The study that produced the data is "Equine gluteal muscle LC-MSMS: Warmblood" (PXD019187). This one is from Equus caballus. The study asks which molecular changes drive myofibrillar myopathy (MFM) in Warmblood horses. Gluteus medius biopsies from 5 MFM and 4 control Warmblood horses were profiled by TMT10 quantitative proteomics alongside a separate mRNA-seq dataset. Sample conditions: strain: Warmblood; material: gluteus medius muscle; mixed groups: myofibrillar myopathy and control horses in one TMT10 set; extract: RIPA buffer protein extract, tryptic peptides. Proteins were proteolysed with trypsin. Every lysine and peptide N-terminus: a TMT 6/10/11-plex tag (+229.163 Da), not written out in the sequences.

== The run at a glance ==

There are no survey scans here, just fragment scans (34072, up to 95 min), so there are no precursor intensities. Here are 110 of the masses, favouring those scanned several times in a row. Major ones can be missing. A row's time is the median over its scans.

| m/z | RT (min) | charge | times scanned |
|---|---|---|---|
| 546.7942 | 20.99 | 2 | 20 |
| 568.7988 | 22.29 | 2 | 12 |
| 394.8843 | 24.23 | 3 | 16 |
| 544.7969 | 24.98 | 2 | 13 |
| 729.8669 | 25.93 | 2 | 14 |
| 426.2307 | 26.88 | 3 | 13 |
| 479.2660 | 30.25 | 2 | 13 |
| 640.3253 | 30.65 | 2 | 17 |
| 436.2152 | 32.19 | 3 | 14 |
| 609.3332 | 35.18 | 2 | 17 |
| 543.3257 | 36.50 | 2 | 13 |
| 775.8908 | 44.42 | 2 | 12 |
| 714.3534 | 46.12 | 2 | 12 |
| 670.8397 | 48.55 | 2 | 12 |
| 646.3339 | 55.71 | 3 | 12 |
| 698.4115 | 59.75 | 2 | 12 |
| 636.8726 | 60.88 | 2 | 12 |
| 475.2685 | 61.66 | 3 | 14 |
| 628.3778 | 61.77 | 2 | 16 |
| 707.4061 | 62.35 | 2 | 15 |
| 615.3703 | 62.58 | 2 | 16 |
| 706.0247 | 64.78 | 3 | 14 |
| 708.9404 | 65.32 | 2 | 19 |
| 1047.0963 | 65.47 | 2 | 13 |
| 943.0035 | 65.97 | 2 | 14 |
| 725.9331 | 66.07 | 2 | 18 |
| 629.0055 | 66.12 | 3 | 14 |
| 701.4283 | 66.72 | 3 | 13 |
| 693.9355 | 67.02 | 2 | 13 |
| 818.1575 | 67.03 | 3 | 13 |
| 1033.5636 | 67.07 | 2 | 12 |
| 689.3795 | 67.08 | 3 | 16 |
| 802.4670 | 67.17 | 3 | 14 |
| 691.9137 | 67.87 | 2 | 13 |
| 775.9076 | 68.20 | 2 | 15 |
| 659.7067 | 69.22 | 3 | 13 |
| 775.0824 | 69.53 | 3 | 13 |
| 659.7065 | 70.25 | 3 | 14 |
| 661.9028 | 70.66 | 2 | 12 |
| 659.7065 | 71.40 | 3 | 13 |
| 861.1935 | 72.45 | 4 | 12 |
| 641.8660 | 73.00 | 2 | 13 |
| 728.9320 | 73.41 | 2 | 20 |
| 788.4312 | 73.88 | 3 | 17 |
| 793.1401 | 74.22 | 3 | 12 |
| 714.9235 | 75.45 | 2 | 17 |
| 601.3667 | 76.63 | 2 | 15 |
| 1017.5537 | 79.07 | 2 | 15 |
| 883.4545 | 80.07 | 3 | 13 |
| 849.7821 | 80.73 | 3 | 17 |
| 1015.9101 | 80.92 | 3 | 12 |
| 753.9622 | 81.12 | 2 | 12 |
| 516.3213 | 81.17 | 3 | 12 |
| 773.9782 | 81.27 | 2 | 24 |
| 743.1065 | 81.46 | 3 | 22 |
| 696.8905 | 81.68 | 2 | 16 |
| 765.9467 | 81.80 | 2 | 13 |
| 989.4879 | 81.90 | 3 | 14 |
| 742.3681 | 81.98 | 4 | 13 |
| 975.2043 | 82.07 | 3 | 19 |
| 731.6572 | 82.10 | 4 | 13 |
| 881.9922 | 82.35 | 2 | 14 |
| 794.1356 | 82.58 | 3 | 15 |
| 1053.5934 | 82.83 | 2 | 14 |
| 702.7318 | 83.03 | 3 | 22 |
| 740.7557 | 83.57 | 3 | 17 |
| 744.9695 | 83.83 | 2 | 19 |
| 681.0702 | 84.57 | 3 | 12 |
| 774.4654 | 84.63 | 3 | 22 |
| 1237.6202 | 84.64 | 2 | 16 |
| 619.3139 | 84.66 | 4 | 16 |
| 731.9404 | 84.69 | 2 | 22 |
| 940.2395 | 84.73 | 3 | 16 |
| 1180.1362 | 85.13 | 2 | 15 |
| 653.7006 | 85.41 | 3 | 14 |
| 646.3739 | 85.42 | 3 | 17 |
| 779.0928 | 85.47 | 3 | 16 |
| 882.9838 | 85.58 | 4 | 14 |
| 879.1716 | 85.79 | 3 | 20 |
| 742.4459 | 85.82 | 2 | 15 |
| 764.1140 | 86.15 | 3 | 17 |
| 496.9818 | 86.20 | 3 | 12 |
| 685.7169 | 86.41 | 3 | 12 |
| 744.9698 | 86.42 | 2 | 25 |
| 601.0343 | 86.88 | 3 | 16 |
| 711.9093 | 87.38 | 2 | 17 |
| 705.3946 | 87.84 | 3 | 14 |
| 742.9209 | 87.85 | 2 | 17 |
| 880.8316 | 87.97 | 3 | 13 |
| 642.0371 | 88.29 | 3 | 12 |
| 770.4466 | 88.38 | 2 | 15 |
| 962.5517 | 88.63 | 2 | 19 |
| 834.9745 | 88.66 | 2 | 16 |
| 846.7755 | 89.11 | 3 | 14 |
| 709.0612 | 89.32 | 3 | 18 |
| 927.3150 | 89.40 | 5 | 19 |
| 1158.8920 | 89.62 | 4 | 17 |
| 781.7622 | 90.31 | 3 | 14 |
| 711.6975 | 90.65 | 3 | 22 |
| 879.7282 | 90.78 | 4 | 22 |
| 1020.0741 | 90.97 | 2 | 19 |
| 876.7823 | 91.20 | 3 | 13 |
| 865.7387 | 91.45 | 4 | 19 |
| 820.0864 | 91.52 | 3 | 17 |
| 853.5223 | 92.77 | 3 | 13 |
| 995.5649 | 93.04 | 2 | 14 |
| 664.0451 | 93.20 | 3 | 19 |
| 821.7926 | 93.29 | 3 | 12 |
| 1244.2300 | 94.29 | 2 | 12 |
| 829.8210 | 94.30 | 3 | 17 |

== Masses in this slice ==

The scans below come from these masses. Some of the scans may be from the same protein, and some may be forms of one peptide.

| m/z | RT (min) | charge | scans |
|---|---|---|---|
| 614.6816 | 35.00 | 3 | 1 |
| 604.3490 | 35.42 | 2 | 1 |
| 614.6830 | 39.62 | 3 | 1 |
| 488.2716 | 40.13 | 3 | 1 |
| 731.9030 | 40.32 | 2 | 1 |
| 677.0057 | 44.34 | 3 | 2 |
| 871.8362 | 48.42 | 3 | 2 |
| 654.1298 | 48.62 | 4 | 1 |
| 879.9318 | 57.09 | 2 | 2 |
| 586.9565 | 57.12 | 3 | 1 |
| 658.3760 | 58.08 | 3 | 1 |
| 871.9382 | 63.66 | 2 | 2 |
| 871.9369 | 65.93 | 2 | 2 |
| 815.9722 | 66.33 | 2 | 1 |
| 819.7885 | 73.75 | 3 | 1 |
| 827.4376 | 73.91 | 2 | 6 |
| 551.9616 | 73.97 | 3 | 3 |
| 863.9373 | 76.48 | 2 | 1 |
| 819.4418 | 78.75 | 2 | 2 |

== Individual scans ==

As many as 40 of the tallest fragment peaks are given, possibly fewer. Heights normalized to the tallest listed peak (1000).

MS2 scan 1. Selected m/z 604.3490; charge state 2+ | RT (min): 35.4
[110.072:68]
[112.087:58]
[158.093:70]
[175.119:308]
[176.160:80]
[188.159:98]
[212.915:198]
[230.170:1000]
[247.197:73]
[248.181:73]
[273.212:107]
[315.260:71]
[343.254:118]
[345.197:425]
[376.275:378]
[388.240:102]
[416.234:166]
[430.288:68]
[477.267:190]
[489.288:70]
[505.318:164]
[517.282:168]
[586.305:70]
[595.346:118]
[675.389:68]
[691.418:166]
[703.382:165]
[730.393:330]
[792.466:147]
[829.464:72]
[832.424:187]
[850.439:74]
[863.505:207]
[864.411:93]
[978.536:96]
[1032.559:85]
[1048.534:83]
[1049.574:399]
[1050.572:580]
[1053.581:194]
Peak identities:
whole tag	230.170
b1	345.197
y1	376.275
a2	388.240
b2	416.234
a3	489.288
y2	505.318
b3	517.282
b4-H2O	586.305
parent-H2O++	595.346
a5	675.389
y4	691.418
b5	703.382
y5	792.466
b6	832.424
y6	863.505
Likeliest peptide: DATSVEK
Assignment confidence: very strong
Also possible: n/a

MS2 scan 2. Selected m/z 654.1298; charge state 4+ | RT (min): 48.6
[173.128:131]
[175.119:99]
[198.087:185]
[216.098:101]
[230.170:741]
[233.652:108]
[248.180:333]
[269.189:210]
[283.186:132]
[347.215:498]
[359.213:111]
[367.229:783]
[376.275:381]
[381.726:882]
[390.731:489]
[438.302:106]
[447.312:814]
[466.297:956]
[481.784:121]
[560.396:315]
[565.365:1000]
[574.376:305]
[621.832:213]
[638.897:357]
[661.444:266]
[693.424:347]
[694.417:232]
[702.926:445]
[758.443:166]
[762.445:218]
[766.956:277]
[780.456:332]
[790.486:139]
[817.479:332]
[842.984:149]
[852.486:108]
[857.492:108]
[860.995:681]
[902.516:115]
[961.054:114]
Peak identities:
int QS-H2O	198.087
int QS	216.098
whole tag	230.170
b2++	233.652
b3++	283.186
b4++	347.215
b1	367.229
y1	376.275
b5-H2O++	381.726
b5++	390.731
a2	438.302
y2	447.312
b2	466.297
b7-H2O++	481.784
y3	560.396
b3	565.365
y6++	574.376
y7++	638.897
y4	661.444
b4	693.424
y8-NH3++	694.417
y8++	702.926
y9-NH3++	758.443
b5-H2O	762.445
y9++	766.956
b5	780.456
y5	790.486
y10++	817.479
y11-NH3++	852.486
y11++	860.995
y13++	961.054
Likeliest peptide: HVVQSLSTQQEKETIAK
Assignment confidence: very strong
Also possible: n/a

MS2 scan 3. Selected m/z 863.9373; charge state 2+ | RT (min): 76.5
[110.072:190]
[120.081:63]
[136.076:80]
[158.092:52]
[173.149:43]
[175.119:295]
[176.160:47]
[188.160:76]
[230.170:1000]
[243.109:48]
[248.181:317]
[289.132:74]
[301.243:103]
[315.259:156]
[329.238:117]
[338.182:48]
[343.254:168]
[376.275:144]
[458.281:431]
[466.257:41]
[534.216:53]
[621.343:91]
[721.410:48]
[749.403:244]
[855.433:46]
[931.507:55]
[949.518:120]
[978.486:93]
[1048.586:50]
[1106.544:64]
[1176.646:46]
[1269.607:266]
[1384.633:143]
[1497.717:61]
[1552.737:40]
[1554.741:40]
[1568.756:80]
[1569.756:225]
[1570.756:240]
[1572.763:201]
Peak identities:
Y immonium	136.076
y1-NH3	158.092
y1	175.119
whole tag	230.170
int QN	243.109
y2-NH3	289.132
a1	315.259
b1	343.254
b2	458.281
y4-NH3	534.216
b3	621.343
a4	721.410
b4	749.403
parent-NH3++	855.433
b6-H2O	931.507
b6	949.518
y8	978.486
b7	1048.586
y9	1106.544
b8	1176.646
y10	1269.607
y11	1384.633
Likeliest peptide: LDYQISVQNMMR
Assignment confidence: very strong
Also possible: n/a

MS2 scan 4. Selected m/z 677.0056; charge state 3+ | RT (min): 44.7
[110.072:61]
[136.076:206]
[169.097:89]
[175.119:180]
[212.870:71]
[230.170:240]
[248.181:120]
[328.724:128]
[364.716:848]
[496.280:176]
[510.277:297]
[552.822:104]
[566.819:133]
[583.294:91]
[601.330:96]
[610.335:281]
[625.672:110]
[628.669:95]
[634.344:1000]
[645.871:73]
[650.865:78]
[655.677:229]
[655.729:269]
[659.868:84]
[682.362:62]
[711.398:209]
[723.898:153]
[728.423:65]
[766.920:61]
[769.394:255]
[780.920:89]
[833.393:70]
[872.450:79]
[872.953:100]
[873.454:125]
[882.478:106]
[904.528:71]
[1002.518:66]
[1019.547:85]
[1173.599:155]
Peak identities:
Y immonium	136.076
y1	175.119
whole tag	230.170
b4++	364.716
b6++	510.277
b7++	566.819
b8-H2O++	601.330
b8++	610.335
b9-H2O++	650.865
parent-CH4SO+++	655.677
b9++	659.868
b4-NH3	711.398
b10++	723.898
b4	728.423
b11++	780.920
y7-CH4SO	833.393
b6-NH3	1002.518
b6	1019.547
Likeliest peptide: NRLDYQISVQNM[+15.9949]M[+15.9949]R
Assignment confidence: very strong
Also possible: n/a

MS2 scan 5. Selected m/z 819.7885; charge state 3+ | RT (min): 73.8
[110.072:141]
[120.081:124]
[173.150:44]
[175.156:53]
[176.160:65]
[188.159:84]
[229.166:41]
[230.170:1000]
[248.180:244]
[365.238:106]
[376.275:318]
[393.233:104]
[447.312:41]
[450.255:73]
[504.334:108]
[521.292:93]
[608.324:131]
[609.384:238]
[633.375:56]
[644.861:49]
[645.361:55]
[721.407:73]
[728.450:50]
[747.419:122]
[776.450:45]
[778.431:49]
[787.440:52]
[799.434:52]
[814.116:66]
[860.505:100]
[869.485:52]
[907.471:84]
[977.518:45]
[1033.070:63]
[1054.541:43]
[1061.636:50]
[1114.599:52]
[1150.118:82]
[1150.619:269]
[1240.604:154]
Peak identities:
F immonium	120.081
whole tag	230.170
a1	365.238
y1	376.275
b1	393.233
b2	450.255
y2	504.334
b3	521.292
b4	608.324
y6++	609.384
y3	633.375
b5	721.407
y4	747.419
b6	778.431
b11++	799.434
parent-NH3+++	814.116
y5	860.505
b7	907.471
b14++	977.518
y15++	1033.070
b8	1054.541
b10	1240.604
Likeliest peptide: YGASIGEFADKLNEQK
Assignment confidence: very strong
Also possible: n/a

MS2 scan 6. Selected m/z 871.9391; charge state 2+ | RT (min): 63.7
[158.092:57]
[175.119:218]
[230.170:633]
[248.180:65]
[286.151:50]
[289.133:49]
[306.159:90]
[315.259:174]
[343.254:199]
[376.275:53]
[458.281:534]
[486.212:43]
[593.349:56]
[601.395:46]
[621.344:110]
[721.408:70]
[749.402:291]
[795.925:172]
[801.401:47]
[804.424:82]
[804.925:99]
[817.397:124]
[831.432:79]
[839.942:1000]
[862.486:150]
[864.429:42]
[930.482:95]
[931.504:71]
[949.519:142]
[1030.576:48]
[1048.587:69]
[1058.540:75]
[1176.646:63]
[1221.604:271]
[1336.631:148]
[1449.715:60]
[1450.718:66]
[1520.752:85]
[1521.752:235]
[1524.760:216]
Against scan 3, this peptide measures about 16.00 Da heavier. The peaks in common include scan 3's b1, b2, b3, b4, b6, b7, b8 and y1.
Peak identities:
y1-NH3	158.092
y1	175.119
whole tag	230.170
y2-NH3	289.133
y2	306.159
a1	315.259
b1	343.254
b2	458.281
a3	593.349
b3	621.344
a4	721.408
b4	749.402
y7-CH4SO	817.397
parent-CH4SO++	839.942
b5	862.486
y8-CH4SO	930.482
b6-H2O	931.504
b6	949.519
b7-H2O	1030.576
b7	1048.587
y9-CH4SO	1058.540
b8	1176.646
y10-CH4SO	1221.604
y11-CH4SO	1336.631
Likeliest peptide: LDYQISVQNM[+15.9949]MR
Assignment confidence: very strong
Also possible: n/a

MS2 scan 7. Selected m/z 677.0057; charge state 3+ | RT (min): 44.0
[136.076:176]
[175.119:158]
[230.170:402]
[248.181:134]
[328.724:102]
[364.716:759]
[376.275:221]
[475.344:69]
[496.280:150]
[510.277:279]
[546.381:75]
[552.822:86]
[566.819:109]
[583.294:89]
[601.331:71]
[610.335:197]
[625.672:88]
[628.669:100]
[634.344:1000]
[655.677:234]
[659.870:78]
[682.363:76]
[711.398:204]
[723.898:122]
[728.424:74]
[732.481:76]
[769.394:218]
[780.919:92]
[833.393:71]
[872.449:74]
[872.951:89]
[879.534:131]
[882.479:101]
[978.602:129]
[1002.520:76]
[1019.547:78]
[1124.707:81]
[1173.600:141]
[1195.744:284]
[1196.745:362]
The same precursor as scan 4. Shared peaks include that scan's b6, b6++, b7++, b8++, b9++, b10++, b11++ and y1.
Peak identities:
Y immonium	136.076
y1	175.119
whole tag	230.170
b4++	364.716
b6++	510.277
b7++	566.819
b8-H2O++	601.331
b8++	610.335
parent-CH4SO+++	655.677
b9++	659.870
b4-NH3	711.398
b10++	723.898
b4	728.424
b11++	780.919
y7-CH4SO	833.393
b6-NH3	1002.520
b6	1019.547
Likeliest peptide: NRLDYQISVQNM[+15.9949]M[+15.9949]R
Assignment confidence: very strong
Also possible: n/a

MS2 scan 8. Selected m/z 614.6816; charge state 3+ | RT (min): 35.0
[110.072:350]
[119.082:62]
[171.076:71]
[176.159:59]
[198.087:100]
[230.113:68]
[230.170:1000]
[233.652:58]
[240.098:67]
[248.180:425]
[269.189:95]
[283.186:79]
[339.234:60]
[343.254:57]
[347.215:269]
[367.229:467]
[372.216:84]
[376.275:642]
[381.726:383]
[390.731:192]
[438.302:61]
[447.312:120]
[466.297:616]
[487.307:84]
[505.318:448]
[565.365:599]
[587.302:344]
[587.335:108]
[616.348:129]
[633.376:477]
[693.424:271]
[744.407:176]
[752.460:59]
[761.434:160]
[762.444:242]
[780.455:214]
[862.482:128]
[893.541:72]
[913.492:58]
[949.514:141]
Compared with scan 2, the neutral mass is about 771.47 Da lighter. Recurring here: that scan's b2++, b3, b3++, b4, b4++, b5, b5++ and y1.
Peak identities:
H immonium	110.072
int TQ	230.113
whole tag	230.170
b2++	233.652
b3++	283.186
a1	339.234
b4++	347.215
b1	367.229
y4-H2O++	372.216
y1	376.275
b5-H2O++	381.726
b5++	390.731
a2	438.302
b2	466.297
y2-H2O	487.307
y2	505.318
b3	565.365
y3-NH3	616.348
y3	633.376
b4	693.424
y4-NH3	744.407
a5	752.460
y4	761.434
b5-H2O	762.444
b5	780.455
y5	862.482
b6	893.541
y6	949.514
Likeliest peptide: HVVQSLSTQQEK
Assignment confidence: very strong
Also possible: n/a

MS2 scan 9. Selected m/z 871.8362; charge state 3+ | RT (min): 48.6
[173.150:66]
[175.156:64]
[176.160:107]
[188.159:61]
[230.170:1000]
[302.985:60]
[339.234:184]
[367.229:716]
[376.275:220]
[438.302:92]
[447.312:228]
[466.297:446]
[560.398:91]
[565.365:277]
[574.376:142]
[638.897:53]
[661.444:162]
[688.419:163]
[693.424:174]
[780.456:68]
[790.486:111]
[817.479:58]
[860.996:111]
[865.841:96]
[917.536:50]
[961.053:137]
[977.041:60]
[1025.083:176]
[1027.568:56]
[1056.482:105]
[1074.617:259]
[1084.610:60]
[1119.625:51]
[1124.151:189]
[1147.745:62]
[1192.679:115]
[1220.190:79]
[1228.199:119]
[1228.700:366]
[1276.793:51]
The same neutral mass as scan 2, in a different charge state and at about the same time. Shared peaks include scan 2's y3, y4, y5, y6++, y7++, y10++, y11++ and y13++.
Peak identities:
whole tag	230.170
a1	339.234
b1	367.229
y1	376.275
a2	438.302
y2	447.312
b2	466.297
y3	560.398
b3	565.365
y6++	574.376
y7++	638.897
y4	661.444
b4	693.424
b5	780.456
y5	790.486
y10++	817.479
y11++	860.996
parent-H2O+++	865.841
y12++	917.536
y13++	961.053
b13++	977.041
y14++	1025.083
b14++	1027.568
y15++	1074.617
b16++	1119.625
y16++	1124.151
y6	1147.745
y7	1276.793
Likeliest peptide: HVVQSLSTQQEKETIAK
Assignment confidence: very strong
Also possible: n/a

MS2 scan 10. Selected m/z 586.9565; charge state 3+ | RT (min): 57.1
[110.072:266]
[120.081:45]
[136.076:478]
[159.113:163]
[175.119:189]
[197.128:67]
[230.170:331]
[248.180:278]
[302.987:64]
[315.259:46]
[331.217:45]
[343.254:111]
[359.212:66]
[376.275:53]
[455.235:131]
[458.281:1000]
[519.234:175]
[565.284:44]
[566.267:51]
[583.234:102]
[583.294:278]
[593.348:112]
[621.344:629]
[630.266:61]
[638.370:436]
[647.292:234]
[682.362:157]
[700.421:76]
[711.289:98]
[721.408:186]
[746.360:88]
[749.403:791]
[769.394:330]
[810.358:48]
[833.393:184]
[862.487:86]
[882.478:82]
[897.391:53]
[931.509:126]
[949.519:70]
Against scan 6, this peptide measures about 15.98 Da heavier. The peaks in common include that scan's b1, b2, b3, b4, b5, b6 and y1.
Peak identities:
Y immonium	136.076
y1	175.119
whole tag	230.170
a1	315.259
b1	343.254
b2	458.281
y4-CH4SO	519.234
y4	583.234
a3	593.348
b3	621.344
y5-CH4SO	647.292
y5	711.289
a4	721.408
y6-CH4SO	746.360
b4	749.403
y6	810.358
y7-CH4SO	833.393
b5	862.487
y7	897.391
b6-H2O	931.509
b6	949.519
Likeliest peptide: LDYQISVQNM[+15.9949]M[+15.9949]R
Assignment confidence: very strong
Also possible: n/a

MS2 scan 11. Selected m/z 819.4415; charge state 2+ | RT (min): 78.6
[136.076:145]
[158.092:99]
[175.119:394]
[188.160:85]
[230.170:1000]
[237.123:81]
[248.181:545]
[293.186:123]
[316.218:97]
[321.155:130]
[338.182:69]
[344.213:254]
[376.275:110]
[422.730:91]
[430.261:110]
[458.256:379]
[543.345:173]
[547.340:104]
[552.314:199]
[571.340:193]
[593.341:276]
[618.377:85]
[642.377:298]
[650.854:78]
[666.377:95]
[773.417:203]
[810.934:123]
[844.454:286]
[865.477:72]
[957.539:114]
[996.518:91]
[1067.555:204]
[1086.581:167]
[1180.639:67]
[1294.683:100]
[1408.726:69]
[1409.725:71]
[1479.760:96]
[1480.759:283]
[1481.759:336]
Peak identities:
Y immonium	136.076
y1-NH3	158.092
y1	175.119
whole tag	230.170
a1	316.218
y2-NH3	321.155
y2	338.182
b1	344.213
a2	430.261
b2	458.256
a3	543.345
y4	552.314
b3	571.340
b4	642.377
b5	773.417
parent-NH3++	810.934
b6	844.454
y7	865.477
b7	957.539
y8	996.518
y9	1067.555
b8	1086.581
y10	1180.639
y11	1294.683
Likeliest peptide: NNIAMALELTYR
Assignment confidence: very strong
Also possible: n/a

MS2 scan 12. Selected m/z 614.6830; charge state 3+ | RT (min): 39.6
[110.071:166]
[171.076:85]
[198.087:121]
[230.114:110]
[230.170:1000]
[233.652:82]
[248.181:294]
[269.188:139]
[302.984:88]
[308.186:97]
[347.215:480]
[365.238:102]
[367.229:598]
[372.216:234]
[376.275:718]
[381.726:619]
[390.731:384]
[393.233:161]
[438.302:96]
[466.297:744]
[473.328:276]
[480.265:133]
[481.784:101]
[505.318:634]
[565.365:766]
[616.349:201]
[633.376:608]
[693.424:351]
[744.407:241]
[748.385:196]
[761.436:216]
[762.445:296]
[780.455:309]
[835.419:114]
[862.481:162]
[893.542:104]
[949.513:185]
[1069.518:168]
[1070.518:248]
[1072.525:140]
Same precursor as scan 8, but 5 min later. Shared peaks include scan 8's b5++, b6, y1, y2, y3, y4, y5 and y6.
Peak identities:
H immonium	110.071
int TQ	230.114
whole tag	230.170
b2++	233.652
y3-H2O++	308.186
b4++	347.215
b1	367.229
y4-H2O++	372.216
y1	376.275
b5-H2O++	381.726
b5++	390.731
a2	438.302
b2	466.297
b7-H2O++	481.784
y2	505.318
b3	565.365
y3-NH3	616.349
y3	633.376
b4	693.424
y4-NH3	744.407
y4	761.436
b5-H2O	762.445
b5	780.455
y5	862.481
b6	893.542
y6	949.513
Likeliest peptide: HVVQSLSTQQEK
Assignment confidence: very strong
Also possible: n/a

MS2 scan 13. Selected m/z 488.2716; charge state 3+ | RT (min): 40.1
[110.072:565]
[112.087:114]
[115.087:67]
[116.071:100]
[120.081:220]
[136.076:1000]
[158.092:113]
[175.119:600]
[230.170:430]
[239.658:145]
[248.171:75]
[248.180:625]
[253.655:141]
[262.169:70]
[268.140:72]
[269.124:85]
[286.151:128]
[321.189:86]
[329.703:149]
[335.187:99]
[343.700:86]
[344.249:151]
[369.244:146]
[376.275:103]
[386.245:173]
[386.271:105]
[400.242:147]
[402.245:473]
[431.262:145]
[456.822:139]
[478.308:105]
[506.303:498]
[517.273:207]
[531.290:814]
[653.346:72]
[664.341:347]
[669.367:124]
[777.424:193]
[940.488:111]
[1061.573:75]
Peak identities:
H immonium	110.072
R-NH3 immonium	112.087
F immonium	120.081
Y immonium	136.076
y1-NH3	158.092
y1	175.119
whole tag	230.170
b2-NH3++	253.655
b2++	262.169
y2-NH3	286.151
b3-NH3++	335.187
b3++	343.700
b1	386.271
b4++	400.242
y3	402.245
b2-NH3	506.303
y4	517.273
b6++	531.290
y5	664.341
b3-NH3	669.367
y6	777.424
y7	940.488
b6	1061.573
Likeliest peptide: RHYLFDVQR
Assignment confidence: very strong
Also possible: n/a

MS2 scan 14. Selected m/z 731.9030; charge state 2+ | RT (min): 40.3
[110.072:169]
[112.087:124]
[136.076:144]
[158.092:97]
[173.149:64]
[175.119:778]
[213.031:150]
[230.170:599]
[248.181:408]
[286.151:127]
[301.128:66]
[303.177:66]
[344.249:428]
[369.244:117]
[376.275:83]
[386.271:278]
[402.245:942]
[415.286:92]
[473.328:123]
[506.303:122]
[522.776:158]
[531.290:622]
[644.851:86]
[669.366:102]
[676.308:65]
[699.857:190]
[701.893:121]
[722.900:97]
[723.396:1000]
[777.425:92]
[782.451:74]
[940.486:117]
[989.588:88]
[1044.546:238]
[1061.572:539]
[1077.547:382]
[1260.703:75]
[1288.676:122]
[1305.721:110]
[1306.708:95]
Same neutral mass as scan 13, at another charge and at about the same time. Shared peaks include scan 13's b1, b6, b6++, y1, y3, y6 and y7.
Peak identities:
H immonium	110.072
R-NH3 immonium	112.087
Y immonium	136.076
y1-NH3	158.092
y1	175.119
whole tag	230.170
y2-NH3	286.151
int HY	301.128
y2	303.177
b1	386.271
y3	402.245
b2-NH3	506.303
b6-NH3++	522.776
b6++	531.290
b8++	644.851
b3-NH3	669.366
parent-H2O++	722.900
parent-NH3++	723.396
y6	777.425
b4-NH3	782.451
y7	940.486
b6-NH3	1044.546
b6	1061.572
y8	1077.547
Likeliest peptide: RHYLFDVQR
Assignment confidence: very strong
Also possible: n/a

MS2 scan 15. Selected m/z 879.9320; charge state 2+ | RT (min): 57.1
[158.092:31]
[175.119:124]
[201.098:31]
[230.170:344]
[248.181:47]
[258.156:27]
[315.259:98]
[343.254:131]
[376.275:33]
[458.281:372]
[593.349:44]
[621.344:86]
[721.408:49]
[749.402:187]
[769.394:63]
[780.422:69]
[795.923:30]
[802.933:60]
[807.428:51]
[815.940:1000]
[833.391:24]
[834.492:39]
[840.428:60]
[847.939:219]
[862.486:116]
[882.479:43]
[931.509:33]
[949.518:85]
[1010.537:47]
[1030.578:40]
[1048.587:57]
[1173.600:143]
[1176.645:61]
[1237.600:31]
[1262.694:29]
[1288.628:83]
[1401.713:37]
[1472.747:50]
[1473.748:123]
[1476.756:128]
Same neutral mass as scan 10, in a different charge state and at about the same time. The peaks in common include that scan's b1, b2, b3, b4, b5, b6 and y1.
Peak identities:
y1-NH3	158.092
y1	175.119
whole tag	230.170
y2-CH4SO	258.156
a1	315.259
b1	343.254
b2	458.281
a3	593.349
b3	621.344
a4	721.408
b4	749.402
y7-CH4SO	833.391
a5	834.492
parent-CH4SO++	847.939
b5	862.486
b6-H2O	931.509
b6	949.518
b7-H2O	1030.578
b7	1048.587
b8	1176.645
y10-CH4SO	1237.600
Likeliest peptide: LDYQISVQNM[+15.9949]M[+15.9949]R
Assignment confidence: very strong
Also possible: n/a

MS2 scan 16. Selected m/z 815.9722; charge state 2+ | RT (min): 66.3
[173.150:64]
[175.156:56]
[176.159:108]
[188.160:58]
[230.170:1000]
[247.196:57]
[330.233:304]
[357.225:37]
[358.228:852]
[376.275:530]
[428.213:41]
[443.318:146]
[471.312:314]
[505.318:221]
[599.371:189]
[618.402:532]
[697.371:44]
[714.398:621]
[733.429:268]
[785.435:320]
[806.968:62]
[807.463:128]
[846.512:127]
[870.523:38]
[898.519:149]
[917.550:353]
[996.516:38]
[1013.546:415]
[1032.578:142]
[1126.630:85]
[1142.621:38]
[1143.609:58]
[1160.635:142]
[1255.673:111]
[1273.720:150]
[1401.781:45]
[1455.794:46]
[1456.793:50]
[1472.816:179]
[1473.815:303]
Peak identities:
whole tag	230.170
a1	330.233
b1	358.228
y1	376.275
int IQDA	428.213
a2	443.318
b2	471.312
y2	505.318
b3	599.371
y3	618.402
b4-NH3	697.371
b4	714.398
y4	733.429
b5	785.435
parent-H2O++	806.968
parent-NH3++	807.463
y5	846.512
a6	870.523
b6	898.519
y6	917.550
b7-NH3	996.516
b7	1013.546
y7	1032.578
b8	1126.630
y8-H2O	1142.621
y8-NH3	1143.609
y8	1160.635
b9	1255.673
y9	1273.720
Likeliest peptide: QIQDAIDLEK
Assignment confidence: very strong
Also possible: n/a

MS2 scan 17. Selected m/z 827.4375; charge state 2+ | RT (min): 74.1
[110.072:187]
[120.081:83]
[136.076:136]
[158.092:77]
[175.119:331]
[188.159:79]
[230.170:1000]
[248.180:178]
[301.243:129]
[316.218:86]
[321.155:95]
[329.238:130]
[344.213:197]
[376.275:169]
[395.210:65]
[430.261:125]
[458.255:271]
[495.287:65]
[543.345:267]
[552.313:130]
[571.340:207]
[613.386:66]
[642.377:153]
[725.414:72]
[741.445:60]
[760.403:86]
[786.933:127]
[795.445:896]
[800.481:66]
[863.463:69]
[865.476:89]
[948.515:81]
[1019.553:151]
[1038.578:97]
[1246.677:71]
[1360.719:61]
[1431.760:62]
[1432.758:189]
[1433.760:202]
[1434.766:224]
Compared with scan 11, this peptide measures about 15.99 Da heavier. The peaks in common include that scan's b1, b2, b3, b4, y1, y4 and y7.
Peak identities:
Y immonium	136.076
y1-NH3	158.092
y1	175.119
whole tag	230.170
a1	316.218
y2-NH3	321.155
b1	344.213
a2	430.261
b2	458.255
a3	543.345
y4	552.313
b3	571.340
b4	642.377
b5-CH4SO	725.414
parent-CH4SO++	795.445
y7	865.476
y8-CH4SO	948.515
y9-CH4SO	1019.553
b8-CH4SO	1038.578
y11-CH4SO	1246.677
Likeliest peptide: NNIAM[+15.9949]ALELTYR
Assignment confidence: very strong
Also possible: n/a

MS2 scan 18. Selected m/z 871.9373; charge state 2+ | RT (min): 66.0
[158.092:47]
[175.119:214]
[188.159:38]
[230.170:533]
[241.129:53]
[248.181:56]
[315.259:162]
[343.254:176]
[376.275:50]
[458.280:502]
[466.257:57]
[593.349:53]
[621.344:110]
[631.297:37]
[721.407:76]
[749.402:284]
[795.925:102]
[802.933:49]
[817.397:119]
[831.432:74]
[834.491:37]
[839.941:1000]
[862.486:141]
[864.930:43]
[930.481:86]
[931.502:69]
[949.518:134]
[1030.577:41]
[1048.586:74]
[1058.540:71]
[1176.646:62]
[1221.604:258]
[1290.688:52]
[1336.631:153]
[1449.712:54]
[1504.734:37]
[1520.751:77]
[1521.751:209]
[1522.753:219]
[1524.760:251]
Same precursor as scan 6, but 2 min later. The peaks in common include that scan's b2, b3, b4, b5, b6, b7, b8 and y1.
Peak identities:
y1-NH3	158.092
y1	175.119
whole tag	230.170
a1	315.259
b1	343.254
b2	458.280
a3	593.349
b3	621.344
y5-CH4SO	631.297
a4	721.407
b4	749.402
y7-CH4SO	817.397
a5	834.491
parent-CH4SO++	839.941
b5	862.486
y8-CH4SO	930.481
b6-H2O	931.502
b6	949.518
b7-H2O	1030.577
b7	1048.586
y9-CH4SO	1058.540
b8	1176.646
y10-CH4SO	1221.604
b9	1290.688
y11-CH4SO	1336.631
Likeliest peptide: LDYQISVQNM[+15.9949]MR
Assignment confidence: weak
Also possible: LDYQISVQNMM[+15.9949]R, weak

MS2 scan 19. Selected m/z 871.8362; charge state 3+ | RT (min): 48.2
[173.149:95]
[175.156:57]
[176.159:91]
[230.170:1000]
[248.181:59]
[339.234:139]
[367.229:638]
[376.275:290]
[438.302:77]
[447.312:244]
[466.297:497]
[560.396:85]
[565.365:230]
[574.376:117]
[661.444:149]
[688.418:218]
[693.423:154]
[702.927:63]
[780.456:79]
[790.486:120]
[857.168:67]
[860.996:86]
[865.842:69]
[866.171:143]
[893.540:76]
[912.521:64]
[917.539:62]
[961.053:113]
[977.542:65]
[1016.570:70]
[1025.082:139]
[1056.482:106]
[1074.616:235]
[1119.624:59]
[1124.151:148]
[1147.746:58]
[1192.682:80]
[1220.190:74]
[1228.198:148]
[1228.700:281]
Same precursor as scan 9 and at about the same time. Shared peaks include that scan's y6, y6++, y11++, y12++, y13++, y14++, y15++ and y16++.
Peak identities:
whole tag	230.170
a1	339.234
b1	367.229
y1	376.275
a2	438.302
y2	447.312
b2	466.297
y3	560.396
b3	565.365
y6++	574.376
y4	661.444
b4	693.423
y8++	702.927
b5	780.456
y5	790.486
y11++	860.996
parent-H2O+++	865.842
parent-NH3+++	866.171
b6	893.540
b12++	912.521
y12++	917.539
y13++	961.053
y14-NH3++	1016.570
y14++	1025.082
y15++	1074.616
b16++	1119.624
y16++	1124.151
y6	1147.746
Likeliest peptide: HVVQSLSTQQEKETIAK
Assignment confidence: very strong
Also possible: n/a

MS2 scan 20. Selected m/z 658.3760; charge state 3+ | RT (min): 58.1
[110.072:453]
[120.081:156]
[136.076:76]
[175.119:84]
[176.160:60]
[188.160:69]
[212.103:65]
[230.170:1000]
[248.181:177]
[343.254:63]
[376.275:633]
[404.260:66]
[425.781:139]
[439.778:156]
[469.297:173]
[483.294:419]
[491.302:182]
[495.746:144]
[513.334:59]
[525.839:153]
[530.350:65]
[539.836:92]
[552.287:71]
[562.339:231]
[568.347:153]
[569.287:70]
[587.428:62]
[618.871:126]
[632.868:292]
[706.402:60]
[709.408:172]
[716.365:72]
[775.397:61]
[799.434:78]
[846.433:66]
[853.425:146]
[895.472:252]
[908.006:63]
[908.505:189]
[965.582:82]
Peak identities:
F immonium	120.081
Y immonium	136.076
whole tag	230.170
y1	376.275
b3++	404.260
b4++	439.778
b5++	483.294
y2	491.302
b6++	539.836
y3	562.339
b7++	568.347
b1	587.428
b8++	632.868
b9++	706.402
y4	709.408
b11++	799.434
y6	895.472
b5	965.582
Likeliest peptide: KYGASIGEFADK
Assignment confidence: very strong
Also possible: n/a

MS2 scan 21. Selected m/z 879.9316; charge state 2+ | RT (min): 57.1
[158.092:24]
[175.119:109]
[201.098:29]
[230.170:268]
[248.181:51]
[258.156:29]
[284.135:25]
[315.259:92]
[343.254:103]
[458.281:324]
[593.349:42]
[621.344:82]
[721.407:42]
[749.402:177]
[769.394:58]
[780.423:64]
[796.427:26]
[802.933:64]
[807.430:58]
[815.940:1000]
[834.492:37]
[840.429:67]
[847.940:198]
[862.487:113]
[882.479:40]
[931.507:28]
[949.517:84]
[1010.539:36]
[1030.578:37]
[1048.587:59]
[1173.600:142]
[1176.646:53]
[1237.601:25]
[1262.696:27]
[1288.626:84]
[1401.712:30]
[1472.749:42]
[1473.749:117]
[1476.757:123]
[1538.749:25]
Same precursor as scan 15 and at about the same time. Shared peaks include that scan's b2, b3, b4, b5, b6, b7, b8 and y1.
Peak identities:
y1-NH3	158.092
y1	175.119
whole tag	230.170
y2-CH4SO	258.156
a1	315.259
b1	343.254
b2	458.281
a3	593.349
b3	621.344
a4	721.407
b4	749.402
a5	834.492
parent-CH4SO++	847.940
b5	862.487
b6-H2O	931.507
b6	949.517
b7-H2O	1030.578
b7	1048.587
b8	1176.646
y10-CH4SO	1237.601
Likeliest peptide: LDYQISVQNM[+15.9949]M[+15.9949]R
Assignment confidence: very strong
Also possible: n/a

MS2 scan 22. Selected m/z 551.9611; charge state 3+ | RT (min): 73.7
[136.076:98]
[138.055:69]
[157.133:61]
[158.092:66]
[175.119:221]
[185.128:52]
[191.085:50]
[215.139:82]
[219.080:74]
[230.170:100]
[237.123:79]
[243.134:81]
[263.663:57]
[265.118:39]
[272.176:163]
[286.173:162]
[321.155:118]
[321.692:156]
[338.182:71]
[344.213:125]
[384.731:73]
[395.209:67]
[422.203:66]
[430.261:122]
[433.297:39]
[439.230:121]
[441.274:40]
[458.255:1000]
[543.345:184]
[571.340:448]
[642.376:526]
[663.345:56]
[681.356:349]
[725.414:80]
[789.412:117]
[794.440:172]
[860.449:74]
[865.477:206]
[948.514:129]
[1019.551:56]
The same neutral mass as scan 17, in a different charge state and at about the same time. Recurring here: scan 17's b1, b2, b3, b4, y1 and y7.
Peak identities:
Y immonium	136.076
int IA-CO	157.133
y1-NH3	158.092
y1	175.119
int IA	185.128
int AM[+15.9949]-CO	191.085
int LT	215.139
int AM[+15.9949]	219.080
whole tag	230.170
int TY-CO	237.123
int LE	243.134
int TY	265.118
y2-NH3	321.155
y2	338.182
b1	344.213
y3-NH3	422.203
a2	430.261
y3	439.230
b2	458.255
a3	543.345
b3	571.340
b4	642.376
y5-H2O	663.345
y5	681.356
b5-CH4SO	725.414
b5	789.412
y6	794.440
b6	860.449
y7	865.477
y8-CH4SO	948.514
y9-CH4SO	1019.551
Likeliest peptide: NNIAM[+15.9949]ALELTYR
Assignment confidence: very strong
Also possible: n/a

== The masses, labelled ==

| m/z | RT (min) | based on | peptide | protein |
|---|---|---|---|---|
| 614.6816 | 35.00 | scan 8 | HVVQSLSTQQEK | ATP5PB |
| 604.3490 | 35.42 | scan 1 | DATSVEK | HNRNPAB |
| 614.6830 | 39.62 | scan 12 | HVVQSLSTQQEK | ATP5PB |
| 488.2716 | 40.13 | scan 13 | RHYLFDVQR | ATP5PB |
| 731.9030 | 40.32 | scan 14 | RHYLFDVQR | ATP5PB |
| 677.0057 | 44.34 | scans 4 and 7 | NRLDYQISVQNM[+15.9949]M[+15.9949]R | ATP5PB |
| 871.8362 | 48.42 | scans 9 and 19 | HVVQSLSTQQEKETIAK | ATP5PB |
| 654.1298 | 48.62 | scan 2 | HVVQSLSTQQEKETIAK | ATP5PB |
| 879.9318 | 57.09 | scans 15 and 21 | LDYQISVQNM[+15.9949]M[+15.9949]R | ATP5PB |
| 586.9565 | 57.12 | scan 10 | LDYQISVQNM[+15.9949]M[+15.9949]R | ATP5PB |
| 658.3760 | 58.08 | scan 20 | KYGASIGEFADK | ATP5PB |
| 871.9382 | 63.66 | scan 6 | LDYQISVQNM[+15.9949]MR | ATP5PB |
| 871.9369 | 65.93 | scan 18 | LDYQISVQNM[+15.9949]MR (site uncertain) | ATP5PB |
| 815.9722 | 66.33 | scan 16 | QIQDAIDLEK | ATP5PB |
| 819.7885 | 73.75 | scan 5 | YGASIGEFADKLNEQK | ATP5PB |
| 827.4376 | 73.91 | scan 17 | NNIAM[+15.9949]ALELTYR | ATP5PB |
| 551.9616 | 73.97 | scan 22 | NNIAM[+15.9949]ALELTYR | ATP5PB |
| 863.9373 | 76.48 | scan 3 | LDYQISVQNMMR | ATP5PB |
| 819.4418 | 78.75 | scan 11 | NNIAMALELTYR | ATP5PB |

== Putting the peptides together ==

- Scans 2, 3, 4, 5, 6, 7, 8, 9, 10, 11, 12, 13, 14, 15, 16, 17, 18, 19, 20, 21 and 22: 9 peptides of ATP synthase subunit b (ATP5PB, A0A9L0TAR1). These scans cover residues 146-162, 176-185, 194-214, 226-239 and 253-269 of its 287 residues.